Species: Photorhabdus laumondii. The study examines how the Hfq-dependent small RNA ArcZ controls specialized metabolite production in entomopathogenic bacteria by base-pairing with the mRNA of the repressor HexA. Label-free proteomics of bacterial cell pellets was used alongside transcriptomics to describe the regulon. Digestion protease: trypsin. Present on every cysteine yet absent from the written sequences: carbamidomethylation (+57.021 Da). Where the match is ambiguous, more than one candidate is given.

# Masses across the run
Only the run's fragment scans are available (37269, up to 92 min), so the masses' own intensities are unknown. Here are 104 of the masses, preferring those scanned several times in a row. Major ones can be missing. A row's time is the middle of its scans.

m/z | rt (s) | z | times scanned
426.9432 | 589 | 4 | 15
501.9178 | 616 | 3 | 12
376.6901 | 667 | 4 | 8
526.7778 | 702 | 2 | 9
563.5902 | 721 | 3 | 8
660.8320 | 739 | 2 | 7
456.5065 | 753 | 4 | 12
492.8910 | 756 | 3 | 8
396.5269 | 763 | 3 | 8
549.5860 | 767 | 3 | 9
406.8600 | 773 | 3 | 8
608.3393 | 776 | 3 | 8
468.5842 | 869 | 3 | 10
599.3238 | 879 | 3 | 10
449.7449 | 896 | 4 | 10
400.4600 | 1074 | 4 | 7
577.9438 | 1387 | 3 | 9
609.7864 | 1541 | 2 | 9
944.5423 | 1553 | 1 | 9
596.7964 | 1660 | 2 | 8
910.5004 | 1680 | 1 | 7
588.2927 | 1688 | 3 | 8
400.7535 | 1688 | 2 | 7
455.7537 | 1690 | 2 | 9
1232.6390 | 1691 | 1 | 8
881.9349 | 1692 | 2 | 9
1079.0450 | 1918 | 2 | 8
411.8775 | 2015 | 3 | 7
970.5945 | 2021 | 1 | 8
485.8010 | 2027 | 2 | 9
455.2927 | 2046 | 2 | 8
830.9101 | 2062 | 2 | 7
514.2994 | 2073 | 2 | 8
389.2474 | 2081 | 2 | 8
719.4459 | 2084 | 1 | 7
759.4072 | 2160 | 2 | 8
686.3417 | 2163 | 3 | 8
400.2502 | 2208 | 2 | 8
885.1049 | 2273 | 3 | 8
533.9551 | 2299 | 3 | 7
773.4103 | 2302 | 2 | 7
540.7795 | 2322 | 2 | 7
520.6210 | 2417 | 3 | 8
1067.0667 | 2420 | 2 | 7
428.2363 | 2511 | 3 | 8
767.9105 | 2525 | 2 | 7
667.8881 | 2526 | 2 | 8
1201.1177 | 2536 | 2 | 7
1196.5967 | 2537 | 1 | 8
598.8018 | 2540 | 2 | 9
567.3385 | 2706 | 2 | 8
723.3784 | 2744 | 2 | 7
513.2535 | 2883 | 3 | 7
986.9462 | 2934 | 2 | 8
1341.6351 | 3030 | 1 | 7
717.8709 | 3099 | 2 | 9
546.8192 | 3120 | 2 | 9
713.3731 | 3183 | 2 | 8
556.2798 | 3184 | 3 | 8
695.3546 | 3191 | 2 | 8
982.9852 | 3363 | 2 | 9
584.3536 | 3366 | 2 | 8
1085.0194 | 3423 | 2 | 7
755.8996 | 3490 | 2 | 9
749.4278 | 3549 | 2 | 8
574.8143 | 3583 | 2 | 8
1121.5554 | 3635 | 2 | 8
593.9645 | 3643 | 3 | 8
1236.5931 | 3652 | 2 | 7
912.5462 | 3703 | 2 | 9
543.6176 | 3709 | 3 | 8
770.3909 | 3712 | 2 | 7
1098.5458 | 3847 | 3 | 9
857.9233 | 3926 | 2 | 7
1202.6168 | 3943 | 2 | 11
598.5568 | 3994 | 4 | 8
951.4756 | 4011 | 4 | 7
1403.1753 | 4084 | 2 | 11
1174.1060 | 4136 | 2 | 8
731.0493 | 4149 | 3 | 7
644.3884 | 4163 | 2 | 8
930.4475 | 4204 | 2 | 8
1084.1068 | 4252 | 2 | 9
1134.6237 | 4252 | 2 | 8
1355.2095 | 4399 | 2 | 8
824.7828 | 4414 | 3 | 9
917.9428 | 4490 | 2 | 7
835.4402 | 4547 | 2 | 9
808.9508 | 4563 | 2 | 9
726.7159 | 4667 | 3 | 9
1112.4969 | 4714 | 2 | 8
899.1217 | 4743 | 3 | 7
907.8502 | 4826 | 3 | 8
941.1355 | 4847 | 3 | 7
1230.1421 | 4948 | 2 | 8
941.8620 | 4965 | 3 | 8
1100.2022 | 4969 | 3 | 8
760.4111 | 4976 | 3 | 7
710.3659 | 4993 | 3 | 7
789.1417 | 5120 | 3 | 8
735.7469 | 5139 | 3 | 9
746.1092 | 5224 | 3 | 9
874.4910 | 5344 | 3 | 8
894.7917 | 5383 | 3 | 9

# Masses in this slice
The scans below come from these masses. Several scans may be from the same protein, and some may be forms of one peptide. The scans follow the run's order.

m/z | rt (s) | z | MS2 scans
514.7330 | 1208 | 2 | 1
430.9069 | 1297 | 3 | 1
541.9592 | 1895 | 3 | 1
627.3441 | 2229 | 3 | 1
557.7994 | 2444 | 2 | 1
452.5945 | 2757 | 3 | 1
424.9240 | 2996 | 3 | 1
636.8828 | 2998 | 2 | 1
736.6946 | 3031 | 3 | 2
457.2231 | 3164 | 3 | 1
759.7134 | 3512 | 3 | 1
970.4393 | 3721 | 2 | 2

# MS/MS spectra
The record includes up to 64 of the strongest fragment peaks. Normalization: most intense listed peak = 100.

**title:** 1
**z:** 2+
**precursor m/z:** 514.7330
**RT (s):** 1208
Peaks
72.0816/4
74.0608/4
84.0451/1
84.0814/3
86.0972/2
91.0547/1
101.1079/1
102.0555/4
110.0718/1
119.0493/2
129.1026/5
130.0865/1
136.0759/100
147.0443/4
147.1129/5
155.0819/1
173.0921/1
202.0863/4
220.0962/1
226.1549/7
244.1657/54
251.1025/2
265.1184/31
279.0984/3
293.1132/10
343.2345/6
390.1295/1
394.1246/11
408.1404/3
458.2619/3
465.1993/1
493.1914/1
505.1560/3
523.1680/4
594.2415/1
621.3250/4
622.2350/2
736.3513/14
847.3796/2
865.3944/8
What each peak is: [(72.0816, "imm. V"), (84.0451, "imm. E-H2O"), (84.0814, "imm. K-NH3"), (101.1079, "imm. K"), (102.0555, "imm. E"), (129.1026, "y1-H2O"), (130.0865, "y1-NH3"), (136.0759, "imm. Y"), (147.1129, "y1"), (226.1549, "y2-H2O"), (244.1657, "y2"), (251.1025, "int(DY-CO)"), (265.1184, "a2"), (279.0984, "int(DY)"), (293.1132, "b2"), (343.2345, "y3"), (390.1295, "b3-H2O"), (394.1246, "int(DYD)"), (408.1404, "b3"), (458.2619, "y4"), (493.1914, "int(DYDV)"), (523.1680, "int(EDYD)"), (621.3250, "y5"), (736.3513, "y6"), (847.3796, "y7-H2O"), (865.3944, "y7")]
Candidates:
1. YEDYDVPK 99%

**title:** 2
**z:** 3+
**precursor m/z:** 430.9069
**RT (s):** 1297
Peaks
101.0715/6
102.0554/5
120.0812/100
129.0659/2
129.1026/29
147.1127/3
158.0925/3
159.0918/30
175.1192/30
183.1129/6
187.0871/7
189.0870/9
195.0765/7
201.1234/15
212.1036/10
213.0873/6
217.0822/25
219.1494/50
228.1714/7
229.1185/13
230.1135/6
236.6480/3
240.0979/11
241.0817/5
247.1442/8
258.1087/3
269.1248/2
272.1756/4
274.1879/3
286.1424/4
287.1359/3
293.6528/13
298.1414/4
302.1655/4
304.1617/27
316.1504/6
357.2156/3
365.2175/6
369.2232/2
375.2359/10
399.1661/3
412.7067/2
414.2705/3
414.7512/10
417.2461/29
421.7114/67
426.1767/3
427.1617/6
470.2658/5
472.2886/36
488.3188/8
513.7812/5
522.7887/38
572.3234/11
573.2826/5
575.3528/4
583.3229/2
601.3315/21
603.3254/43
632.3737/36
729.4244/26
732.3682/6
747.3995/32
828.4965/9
What each peak is: [(102.0554, "imm. E"), (120.0812, "imm. F"), (158.0925, "y1-NH3"), (175.1192, "y1"), (183.1129, "int(TV-H2O)"), (189.0870, "int(SE-CO)"), (201.1234, "int(TV)"), (217.0822, "int(SE)"), (219.1494, "a2"), (228.1714, "int(VK)"), (229.1185, "int(EV)"), (236.6480, "y4++"), (247.1442, "b2"), (274.1879, "y2"), (298.1414, "int(VSE-H2O)"), (316.1504, "int(VSE)"), (357.2156, "int(EVK)"), (365.2175, "y6++"), (375.2359, "y3"), (414.7512, "y7++"), (470.2658, "y8-H2O++"), (472.2886, "y4"), (513.7812, "y9-H2O++"), (522.7887, "y9++"), (572.3234, "y10++"), (583.3229, "y5-H2O"), (601.3315, "y5"), (729.4244, "y6"), (828.4965, "y7")]
Candidates:
1. FVSEVKEPTVR 99%

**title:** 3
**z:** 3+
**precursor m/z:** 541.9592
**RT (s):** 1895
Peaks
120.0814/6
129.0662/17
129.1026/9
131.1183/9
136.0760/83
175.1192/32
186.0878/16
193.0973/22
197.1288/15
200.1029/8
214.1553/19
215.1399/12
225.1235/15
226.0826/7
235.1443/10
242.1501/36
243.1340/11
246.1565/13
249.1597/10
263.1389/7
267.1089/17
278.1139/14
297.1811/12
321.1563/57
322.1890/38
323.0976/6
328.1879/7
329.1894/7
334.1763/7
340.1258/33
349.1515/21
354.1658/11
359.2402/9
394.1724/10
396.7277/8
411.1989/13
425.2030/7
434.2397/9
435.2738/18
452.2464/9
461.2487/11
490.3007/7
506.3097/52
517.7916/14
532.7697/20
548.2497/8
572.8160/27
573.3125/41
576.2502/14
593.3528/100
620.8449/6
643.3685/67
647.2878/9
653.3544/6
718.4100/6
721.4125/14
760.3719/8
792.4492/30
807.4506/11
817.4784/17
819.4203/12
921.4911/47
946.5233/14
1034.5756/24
What each peak is: [(129.0662, "b2"), (136.0760, "imm. Y"), (175.1192, "y1"), (186.0878, "b3"), (200.1029, "int(AQ)"), (214.1553, "int(IQ-CO)"), (215.1399, "int(IE-CO)"), (225.1235, "int(IE-H2O)"), (242.1501, "int(IQ)"), (243.1340, "int(IE)"), (246.1565, "y2"), (278.1139, "int(GGY)"), (297.1811, "y5++"), (321.1563, "a4"), (322.1890, "int(HIA)"), (334.1763, "int(GYI)"), (349.1515, "b4"), (359.2402, "y3"), (396.7277, "y7++"), (452.2464, "y8-H2O++"), (461.2487, "y8++"), (517.7916, "y9++"), (572.8160, "y10-H2O++"), (573.3125, "y10-NH3++"), (593.3528, "y5"), (721.4125, "y6"), (792.4492, "y7"), (921.4911, "y8"), (1034.5756, "y9")]
Candidates:
1. AGGYIQIEAQPHIAR 99%

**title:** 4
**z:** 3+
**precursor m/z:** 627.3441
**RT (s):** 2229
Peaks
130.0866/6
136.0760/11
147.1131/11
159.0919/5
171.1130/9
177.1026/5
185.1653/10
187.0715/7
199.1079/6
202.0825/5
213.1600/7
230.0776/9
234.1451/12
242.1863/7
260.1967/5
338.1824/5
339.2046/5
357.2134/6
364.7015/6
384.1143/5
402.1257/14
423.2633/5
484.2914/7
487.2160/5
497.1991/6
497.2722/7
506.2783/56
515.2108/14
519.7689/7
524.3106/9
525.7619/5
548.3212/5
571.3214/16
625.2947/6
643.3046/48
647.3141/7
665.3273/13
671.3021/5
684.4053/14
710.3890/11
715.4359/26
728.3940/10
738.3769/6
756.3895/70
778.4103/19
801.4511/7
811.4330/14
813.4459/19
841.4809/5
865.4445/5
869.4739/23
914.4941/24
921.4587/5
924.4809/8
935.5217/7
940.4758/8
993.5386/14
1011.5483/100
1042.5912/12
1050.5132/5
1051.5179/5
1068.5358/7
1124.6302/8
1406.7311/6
What each peak is: [(130.0866, "y1-NH3"), (147.1131, "y1"), (199.1079, "b4-NH3++"), (234.1451, "y2"), (242.1863, "b2"), (338.1824, "int(LSH)"), (339.2046, "b3-H2O"), (357.2134, "b3"), (484.2914, "y4"), (497.2722, "y9-H2O++"), (506.2783, "y9++"), (571.3214, "y5"), (625.2947, "b7-H2O"), (643.3046, "b7"), (665.3273, "int(PTELSH)"), (684.4053, "y6"), (728.3940, "a8"), (738.3769, "b8-H2O"), (756.3895, "b8"), (813.4459, "y7"), (841.4809, "a9"), (869.4739, "b9"), (914.4941, "y8"), (993.5386, "y9-H2O"), (1011.5483, "y9"), (1124.6302, "y10")]
Candidates:
1. IKDGGGDILPTELSHISK 99%
Probable second peptide in the scan: NDNKPLQQETWTYLK, 3+, precursor 626.65. Ions: b2 230.0776, y2 260.1967, y3 423.2633, y4 524.3106, y5 710.3890, y6 811.4330, y7 940.4758, y8 1068.5358, y11 1406.7311

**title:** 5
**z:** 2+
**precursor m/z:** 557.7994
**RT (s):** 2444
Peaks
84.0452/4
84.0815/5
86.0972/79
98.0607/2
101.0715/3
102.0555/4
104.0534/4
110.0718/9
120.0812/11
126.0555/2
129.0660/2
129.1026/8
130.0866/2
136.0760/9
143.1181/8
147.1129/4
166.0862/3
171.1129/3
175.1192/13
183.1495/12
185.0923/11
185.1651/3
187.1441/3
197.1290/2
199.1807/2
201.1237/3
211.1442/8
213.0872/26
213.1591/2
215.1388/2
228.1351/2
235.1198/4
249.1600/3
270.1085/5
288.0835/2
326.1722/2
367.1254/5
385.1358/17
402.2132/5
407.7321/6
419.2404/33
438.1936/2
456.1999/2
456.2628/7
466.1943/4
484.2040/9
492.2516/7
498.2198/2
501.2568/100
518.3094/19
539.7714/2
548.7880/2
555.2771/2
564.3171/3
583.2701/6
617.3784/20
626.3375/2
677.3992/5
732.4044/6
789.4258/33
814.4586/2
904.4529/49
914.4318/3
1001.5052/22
What each peak is: [(86.0972, "imm. L/I"), (120.0812, "imm. F"), (175.1192, "y1"), (183.1495, "a2"), (185.0923, "int(PD-CO)"), (197.1290, "int(VP)"), (211.1442, "b2"), (213.0872, "int(PD)"), (270.1085, "int(PDG)"), (288.0835, "int(DGD)"), (326.1722, "b3"), (385.1358, "int(PDGD)"), (402.2132, "y3-NH3"), (419.2404, "y3"), (484.2040, "int(PDGDV)"), (492.2516, "y9-H2O++"), (498.2198, "b5"), (501.2568, "y9++"), (518.3094, "y4"), (548.7880, "prec-H2O++"), (583.2701, "int(PDGDVV)"), (617.3784, "y5"), (732.4044, "y6"), (789.4258, "y7"), (904.4529, "y8"), (1001.5052, "y9")]
Candidates:
1. IPDGDVVPFR 99%

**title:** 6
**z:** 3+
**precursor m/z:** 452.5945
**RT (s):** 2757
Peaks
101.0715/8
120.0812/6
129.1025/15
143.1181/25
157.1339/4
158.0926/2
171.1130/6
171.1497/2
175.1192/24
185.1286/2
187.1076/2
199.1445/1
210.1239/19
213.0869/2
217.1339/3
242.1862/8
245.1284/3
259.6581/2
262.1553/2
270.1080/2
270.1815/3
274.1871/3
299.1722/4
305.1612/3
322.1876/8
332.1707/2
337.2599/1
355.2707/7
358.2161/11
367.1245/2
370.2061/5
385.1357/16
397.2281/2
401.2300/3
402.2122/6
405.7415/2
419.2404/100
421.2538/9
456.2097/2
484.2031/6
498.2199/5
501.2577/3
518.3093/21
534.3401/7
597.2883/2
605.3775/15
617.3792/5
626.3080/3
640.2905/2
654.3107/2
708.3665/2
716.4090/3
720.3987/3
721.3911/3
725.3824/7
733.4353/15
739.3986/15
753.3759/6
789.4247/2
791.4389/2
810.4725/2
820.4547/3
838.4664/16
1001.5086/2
Compared with scan 5, this peptide measures about 241.18 Da heavier. Shared peaks include scan 5's y1, y3, y4, y5, y7, y9 and y9++. Moved by the same mass: that scan's b5 to 739.3986 (b7 here).
What each peak is: [(120.0812, "imm. F"), (158.0926, "y1-NH3"), (171.1497, "int(VV-CO)"), (175.1192, "y1"), (199.1445, "int(VV)"), (210.1239, "y3++"), (213.0869, "int(PD)"), (217.1339, "int(PF-CO)"), (242.1862, "b2"), (245.1284, "int(PF)"), (259.6581, "y4++"), (270.1080, "int(PDG)"), (305.1612, "y2-NH3"), (322.1876, "y2"), (337.2599, "b3-H2O"), (355.2707, "b3"), (370.2061, "b7++"), (385.1357, "int(PDGD)"), (401.2300, "y3-H2O"), (402.2122, "y3-NH3"), (419.2404, "y3"), (484.2031, "int(PDGDV)"), (501.2577, "y9++"), (518.3093, "y4"), (617.3792, "y5"), (721.3911, "b7-H2O"), (739.3986, "b7"), (789.4247, "y7"), (810.4725, "a8"), (820.4547, "b8-H2O"), (838.4664, "b8"), (1001.5086, "y9")]
Candidates:
1. LKIPDGDVVPFR 99%

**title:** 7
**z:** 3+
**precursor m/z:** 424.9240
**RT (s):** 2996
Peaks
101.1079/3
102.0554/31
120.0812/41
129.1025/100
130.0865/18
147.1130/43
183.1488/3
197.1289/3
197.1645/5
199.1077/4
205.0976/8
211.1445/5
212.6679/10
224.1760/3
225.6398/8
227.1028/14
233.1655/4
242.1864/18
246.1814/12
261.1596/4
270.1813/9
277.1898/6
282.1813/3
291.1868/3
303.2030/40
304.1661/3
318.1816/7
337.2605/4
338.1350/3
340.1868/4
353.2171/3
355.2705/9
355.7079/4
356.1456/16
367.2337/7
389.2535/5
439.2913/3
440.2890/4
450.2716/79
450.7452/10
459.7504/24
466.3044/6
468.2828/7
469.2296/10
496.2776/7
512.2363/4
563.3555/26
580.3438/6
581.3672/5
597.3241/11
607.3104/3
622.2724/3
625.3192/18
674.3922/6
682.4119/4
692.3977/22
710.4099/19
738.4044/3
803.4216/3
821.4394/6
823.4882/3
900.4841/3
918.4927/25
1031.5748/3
What each peak is: [(101.1079, "imm. K"), (102.0554, "imm. E"), (120.0812, "imm. F"), (129.1025, "y1-H2O"), (130.0865, "y1-NH3"), (147.1130, "y1"), (183.1488, "int(LP-CO)"), (199.1077, "int(PE-CO)"), (205.0976, "int(FG)"), (211.1445, "int(LP)"), (224.1760, "b2-H2O"), (225.6398, "y4++"), (227.1028, "int(PE)"), (233.1655, "int(IF-CO)"), (242.1864, "b2"), (246.1814, "y2"), (261.1596, "int(IF)"), (282.1813, "y5++"), (291.1868, "b5++"), (303.2030, "y3"), (304.1661, "int(FGV)"), (318.1816, "int(IFG)"), (337.2605, "b3-H2O"), (338.1350, "int(PEE-H2O)"), (340.1868, "int(LPE)"), (355.2705, "b3"), (355.7079, "b6++"), (356.1456, "int(PEE)"), (450.2716, "y4"), (450.7452, "y8-H2O++"), (459.7504, "y8++"), (468.2828, "int(KLPE)"), (469.2296, "int(LPEE)"), (563.3555, "y5"), (580.3438, "y10++"), (581.3672, "b5"), (674.3922, "y6-H2O"), (682.4119, "a6"), (692.3977, "y6"), (710.4099, "b6"), (821.4394, "y7"), (823.4882, "b7"), (900.4841, "y8-H2O"), (918.4927, "y8"), (1031.5748, "y9")]
Candidates:
1. IKLPEEIFGVK 99%

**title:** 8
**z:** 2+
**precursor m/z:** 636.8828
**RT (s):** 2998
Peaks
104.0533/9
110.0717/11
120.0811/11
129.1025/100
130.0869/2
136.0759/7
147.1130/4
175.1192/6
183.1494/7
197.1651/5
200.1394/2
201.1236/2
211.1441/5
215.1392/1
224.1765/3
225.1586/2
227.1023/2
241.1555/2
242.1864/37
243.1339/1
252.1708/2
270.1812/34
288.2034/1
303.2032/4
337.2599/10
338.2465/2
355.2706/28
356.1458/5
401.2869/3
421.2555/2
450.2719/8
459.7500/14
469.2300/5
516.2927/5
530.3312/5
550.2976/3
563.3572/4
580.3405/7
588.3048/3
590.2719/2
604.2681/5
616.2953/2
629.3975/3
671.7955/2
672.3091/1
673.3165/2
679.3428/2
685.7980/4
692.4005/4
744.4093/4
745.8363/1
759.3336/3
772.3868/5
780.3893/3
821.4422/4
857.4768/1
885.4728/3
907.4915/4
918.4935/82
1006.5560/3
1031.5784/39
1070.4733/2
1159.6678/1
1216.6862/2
The same neutral mass as scan 7, in a different charge state and at about the same time. The peaks in common include that scan's y4, y5, y6, y7, y8, y8++, y9 and y10++.
What each peak is: [(120.0811, "imm. F"), (129.1025, "y1-H2O"), (130.0869, "y1-NH3"), (147.1130, "y1"), (183.1494, "int(LP-CO)"), (211.1441, "int(LP)"), (215.1392, "int(EI-CO)"), (224.1765, "b2-H2O"), (225.1586, "b2-NH3"), (227.1023, "int(PE)"), (242.1864, "b2"), (243.1339, "int(EI)"), (303.2032, "y3"), (337.2599, "b3-H2O"), (338.2465, "b3-NH3"), (355.2706, "b3"), (356.1458, "int(PEE)"), (450.2719, "y4"), (459.7500, "y8++"), (469.2300, "int(LPEE)"), (516.2927, "y9++"), (563.3572, "y5"), (580.3405, "y10++"), (616.2953, "int(PEEIF)"), (673.3165, "int(PEEIFG)"), (692.4005, "y6"), (821.4422, "y7"), (918.4935, "y8"), (1031.5784, "y9"), (1159.6678, "y10")]
Candidates:
1. IKLPEEIFGVK 99%

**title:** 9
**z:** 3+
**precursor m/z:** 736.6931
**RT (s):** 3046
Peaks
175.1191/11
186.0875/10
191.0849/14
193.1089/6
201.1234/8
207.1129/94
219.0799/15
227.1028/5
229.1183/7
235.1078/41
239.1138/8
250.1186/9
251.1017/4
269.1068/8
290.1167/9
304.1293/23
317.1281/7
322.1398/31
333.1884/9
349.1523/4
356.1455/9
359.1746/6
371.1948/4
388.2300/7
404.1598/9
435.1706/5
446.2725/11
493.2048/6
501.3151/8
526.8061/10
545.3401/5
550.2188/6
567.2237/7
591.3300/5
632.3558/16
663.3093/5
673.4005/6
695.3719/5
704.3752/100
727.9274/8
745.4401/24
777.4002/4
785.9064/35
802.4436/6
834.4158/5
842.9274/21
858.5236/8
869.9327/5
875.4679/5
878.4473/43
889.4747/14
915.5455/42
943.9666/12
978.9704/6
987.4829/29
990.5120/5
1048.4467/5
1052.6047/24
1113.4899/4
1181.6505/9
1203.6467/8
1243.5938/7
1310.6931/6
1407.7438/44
What each peak is: [(175.1191, "y1"), (186.0875, "int(AN)"), (191.0849, "int(SM-CO)"), (207.1129, "a2"), (219.0799, "int(SM)"), (227.1028, "int(PE)"), (235.1078, "b2"), (251.1017, "int(YS)"), (290.1167, "int(SMA)"), (304.1293, "b3-H2O"), (317.1281, "int(MAN)"), (322.1398, "b3"), (349.1523, "int(ANY)"), (356.1455, "int(PEE)"), (359.1746, "int(MLN)"), (388.2300, "y3"), (404.1598, "int(SMAN)"), (435.1706, "b4-H2O"), (493.2048, "int(PEEH)"), (501.3151, "y4"), (526.8061, "y9++"), (550.2188, "int(PEEHG)"), (591.3300, "y10++"), (632.3558, "y5"), (663.3093, "int(PEEHGI)"), (695.3719, "y12-H2O++"), (704.3752, "y12++"), (745.4401, "y6"), (777.4002, "y13-NH3++"), (785.9064, "y13++"), (834.4158, "y14-NH3++"), (842.9274, "y14++"), (858.5236, "y7"), (869.9327, "y15-NH3++"), (878.4473, "y15++"), (915.5455, "y8"), (943.9666, "y16++"), (978.9704, "y17-NH3++"), (987.4829, "y17++"), (1052.6047, "y9"), (1181.6505, "y10"), (1310.6931, "y11"), (1407.7438, "y12")]
Candidates:
1. AYSMANYPEEHGIIMLNVR 99%
Probable second peptide in the scan: FDGNACVLLNNTSEQVIGTR, 3+, precursor 736.70. Ions: y3 333.1884, y4 446.2725, y5 545.3401, y6 673.4005, y7 802.4436, y8 889.4747, y9 990.5120

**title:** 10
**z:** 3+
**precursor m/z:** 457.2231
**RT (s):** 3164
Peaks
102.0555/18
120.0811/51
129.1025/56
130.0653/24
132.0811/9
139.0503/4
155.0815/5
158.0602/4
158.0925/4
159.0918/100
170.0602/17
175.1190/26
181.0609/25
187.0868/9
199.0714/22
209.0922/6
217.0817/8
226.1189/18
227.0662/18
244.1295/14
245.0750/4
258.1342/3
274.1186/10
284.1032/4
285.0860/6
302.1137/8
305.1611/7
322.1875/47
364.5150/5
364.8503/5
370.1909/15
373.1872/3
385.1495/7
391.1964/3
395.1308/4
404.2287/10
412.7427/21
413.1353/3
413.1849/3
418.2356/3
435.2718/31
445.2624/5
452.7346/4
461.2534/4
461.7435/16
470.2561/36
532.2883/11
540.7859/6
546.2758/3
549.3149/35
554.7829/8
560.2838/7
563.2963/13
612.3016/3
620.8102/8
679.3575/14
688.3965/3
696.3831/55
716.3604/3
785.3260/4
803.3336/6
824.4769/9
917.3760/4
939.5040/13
What each peak is: [(102.0555, "a1"), (120.0811, "imm. F"), (158.0925, "y1-NH3"), (159.0918, "imm. W"), (175.1190, "y1"), (217.0817, "a2"), (227.0662, "b2-H2O"), (244.1295, "int(DK)"), (245.0750, "b2"), (274.1186, "int(DW-CO)"), (302.1137, "int(DW)"), (305.1611, "y2-NH3"), (322.1875, "y2"), (391.1964, "int(DKF)"), (404.2287, "y6-NH3++"), (412.7427, "y6++"), (435.2718, "y3"), (461.2534, "y7-H2O++"), (461.7435, "y7-NH3++"), (470.2561, "y7++"), (532.2883, "y4-NH3"), (549.3149, "y4"), (554.7829, "y8-NH3++"), (563.2963, "y8++"), (612.3016, "y9-NH3++"), (620.8102, "y9++"), (679.3575, "y5-NH3"), (696.3831, "y5"), (803.3336, "b6-H2O"), (824.4769, "y6"), (917.3760, "b7-H2O"), (939.5040, "y7")]
Candidates:
1. EDWDKFNLFR 99%

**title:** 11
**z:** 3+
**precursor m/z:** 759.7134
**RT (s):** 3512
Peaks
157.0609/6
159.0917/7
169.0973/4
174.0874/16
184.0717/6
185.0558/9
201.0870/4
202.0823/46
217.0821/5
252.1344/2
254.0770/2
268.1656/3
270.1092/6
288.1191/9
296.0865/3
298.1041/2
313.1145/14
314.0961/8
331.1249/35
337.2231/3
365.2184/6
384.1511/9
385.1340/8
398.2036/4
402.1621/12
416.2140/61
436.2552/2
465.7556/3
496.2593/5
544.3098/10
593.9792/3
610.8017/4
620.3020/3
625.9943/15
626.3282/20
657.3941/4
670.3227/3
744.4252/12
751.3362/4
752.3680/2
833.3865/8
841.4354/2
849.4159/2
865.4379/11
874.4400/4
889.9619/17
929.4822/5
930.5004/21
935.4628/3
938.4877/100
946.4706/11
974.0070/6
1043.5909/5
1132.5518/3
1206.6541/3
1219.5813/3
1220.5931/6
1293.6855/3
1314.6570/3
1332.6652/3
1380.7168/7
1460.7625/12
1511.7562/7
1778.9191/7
What each peak is: [(159.0917, "imm. W"), (169.0973, "int(AP)"), (174.0874, "a2"), (184.0717, "b2-H2O"), (185.0558, "b2-NH3"), (201.0870, "int(EA)"), (202.0823, "b2"), (217.0821, "int(SE)"), (252.1344, "int(PPG)"), (268.1656, "int(PGI)"), (270.1092, "int(PGD)"), (288.1191, "int(SEA)"), (313.1145, "b3-H2O"), (314.0961, "b3-NH3"), (331.1249, "b3"), (365.2184, "int(PPGI)"), (384.1511, "b4-H2O"), (385.1340, "b4-NH3"), (398.2036, "y4-H2O"), (402.1621, "b4"), (416.2140, "y4"), (465.7556, "y8++"), (496.2593, "int(PPGIM)"), (544.3098, "y5"), (657.3941, "y6"), (744.4252, "y7"), (841.4354, "y15++"), (889.9619, "y16++"), (929.4822, "y17-H2O++"), (930.5004, "y8"), (938.4877, "y17++"), (974.0070, "y18++"), (1043.5909, "y9"), (1206.6541, "y10"), (1293.6855, "y11"), (1380.7168, "y12"), (1511.7562, "y13"), (1778.9191, "y16")]
Candidates:
1. NSEAPPGIMSSYIWSLKPGDK 99%

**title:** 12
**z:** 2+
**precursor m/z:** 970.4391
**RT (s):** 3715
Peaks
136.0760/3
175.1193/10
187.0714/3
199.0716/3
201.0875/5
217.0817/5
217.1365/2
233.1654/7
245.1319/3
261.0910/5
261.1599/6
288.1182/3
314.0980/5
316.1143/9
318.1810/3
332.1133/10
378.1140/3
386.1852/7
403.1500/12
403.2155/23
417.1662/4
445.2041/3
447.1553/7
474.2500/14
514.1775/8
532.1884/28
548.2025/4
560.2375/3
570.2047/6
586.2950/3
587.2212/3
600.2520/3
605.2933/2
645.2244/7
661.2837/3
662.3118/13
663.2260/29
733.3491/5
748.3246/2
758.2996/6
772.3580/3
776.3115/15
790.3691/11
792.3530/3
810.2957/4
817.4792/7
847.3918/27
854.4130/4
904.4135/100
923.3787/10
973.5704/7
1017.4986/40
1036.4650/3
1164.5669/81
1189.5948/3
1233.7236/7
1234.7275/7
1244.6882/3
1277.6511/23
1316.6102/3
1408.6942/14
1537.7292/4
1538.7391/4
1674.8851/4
What each peak is: [(175.1193, "y1"), (187.0714, "int(DA)"), (199.0716, "b2-H2O"), (201.0875, "int(AE)"), (217.0817, "b2"), (217.1365, "int(MI-CO)"), (233.1654, "int(IF-CO)"), (245.1319, "int(MI)"), (261.0910, "int(EM)"), (261.1599, "int(IF)"), (288.1182, "int(TDA)"), (314.0980, "b3-H2O"), (316.1143, "int(DAE)"), (318.1810, "int(FIG)"), (332.1133, "b3"), (386.1852, "y3-NH3"), (403.1500, "b4"), (403.2155, "y3"), (417.1662, "int(TDAE)"), (447.1553, "int(DAEM)"), (474.2500, "y4"), (514.1775, "b5-H2O"), (532.1884, "b5"), (605.2933, "y5"), (645.2244, "b6-H2O"), (662.3118, "y6"), (663.2260, "b6"), (733.3491, "y7"), (748.3246, "a7"), (758.2996, "b7-H2O"), (776.3115, "b7"), (790.3691, "y8"), (847.3918, "y9"), (904.4135, "y10"), (923.3787, "b8"), (1017.4986, "y11"), (1036.4650, "b9"), (1164.5669, "y12"), (1277.6511, "y13"), (1408.6942, "y14"), (1537.7292, "y15"), (1538.7391, "y15 13C")]
Candidates:
1. DTDAEMIFIGGGAGMAPMR 99%

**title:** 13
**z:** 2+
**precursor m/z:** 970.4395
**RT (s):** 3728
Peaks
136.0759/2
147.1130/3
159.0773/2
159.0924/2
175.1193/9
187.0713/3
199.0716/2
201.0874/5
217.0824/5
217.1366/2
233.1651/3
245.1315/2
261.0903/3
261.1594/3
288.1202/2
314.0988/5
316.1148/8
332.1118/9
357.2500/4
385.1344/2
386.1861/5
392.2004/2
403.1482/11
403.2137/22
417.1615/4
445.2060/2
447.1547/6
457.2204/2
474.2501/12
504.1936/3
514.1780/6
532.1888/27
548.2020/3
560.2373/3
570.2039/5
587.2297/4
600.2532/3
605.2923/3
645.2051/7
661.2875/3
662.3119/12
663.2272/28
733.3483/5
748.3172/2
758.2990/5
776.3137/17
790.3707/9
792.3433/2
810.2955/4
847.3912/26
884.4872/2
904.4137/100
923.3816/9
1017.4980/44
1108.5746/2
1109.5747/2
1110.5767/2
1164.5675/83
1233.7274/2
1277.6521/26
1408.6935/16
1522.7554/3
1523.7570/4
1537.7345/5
The same precursor as scan 12 and at about the same time. Shared peaks include scan 12's y8, y9, y10, y11, y12, y13, y14 and y15.
What each peak is: [(159.0773, "int(DA-CO)"), (175.1193, "y1"), (187.0713, "int(DA)"), (199.0716, "b2-H2O"), (201.0874, "int(AE)"), (217.0824, "b2"), (217.1366, "int(MI-CO)"), (233.1651, "int(IF-CO)"), (245.1315, "int(MI)"), (261.0903, "int(EM)"), (261.1594, "int(IF)"), (288.1202, "int(TDA)"), (314.0988, "b3-H2O"), (316.1148, "int(DAE)"), (332.1118, "b3"), (385.1344, "b4-H2O"), (386.1861, "y3-NH3"), (392.2004, "int(MIF)"), (403.1482, "b4"), (403.2137, "y3"), (417.1615, "int(TDAE)"), (445.2060, "int(AEMI)"), (447.1547, "int(DAEM)"), (457.2204, "y4-NH3"), (474.2501, "y4"), (504.1936, "a5"), (514.1780, "b5-H2O"), (532.1888, "b5"), (605.2923, "y5"), (662.3119, "y6"), (663.2272, "b6"), (733.3483, "y7"), (748.3172, "a7"), (758.2990, "b7-H2O"), (776.3137, "b7"), (790.3707, "y8"), (847.3912, "y9"), (904.4137, "y10"), (923.3816, "b8"), (1017.4980, "y11"), (1164.5675, "y12"), (1277.6521, "y13"), (1408.6935, "y14"), (1537.7345, "y15")]
Candidates:
1. DTDAEMIFIGGGAGMAPMR 99%

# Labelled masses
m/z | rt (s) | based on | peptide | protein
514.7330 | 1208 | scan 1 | YEDYDVPK | nqrF
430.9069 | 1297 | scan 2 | FVSEVKEPTVR | nqrF
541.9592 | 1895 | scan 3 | AGGYIQIEAQPHIAR | nqrF
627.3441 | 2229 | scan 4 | IKDGGGDILPTELSHISK | nqrF
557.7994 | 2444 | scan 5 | IPDGDVVPFR | nqrF
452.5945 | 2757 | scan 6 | LKIPDGDVVPFR | nqrF
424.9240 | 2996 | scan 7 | IKLPEEIFGVK | nqrF
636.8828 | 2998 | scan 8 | IKLPEEIFGVK | nqrF
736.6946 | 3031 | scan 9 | AYSMANYPEEHGIIMLNVR | nqrF
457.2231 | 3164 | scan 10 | EDWDKFNLFR | nqrF
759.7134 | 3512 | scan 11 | NSEAPPGIMSSYIWSLKPGDK | nqrF
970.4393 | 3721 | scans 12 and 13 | DTDAEMIFIGGGAGMAPMR | nqrF

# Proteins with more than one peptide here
- Scans 1, 2, 3, 4, 5, 6, 7, 8, 9, 10, 11, 12 and 13: 11 peptides of Na(+)-translocating NADH-quinone reductase subunit F (nqrF, A0A6L9JTP9). These scans cover residues 83-100, 121-131, 152-186, 190-229, 237-257 and 271-289 of its 408 residues.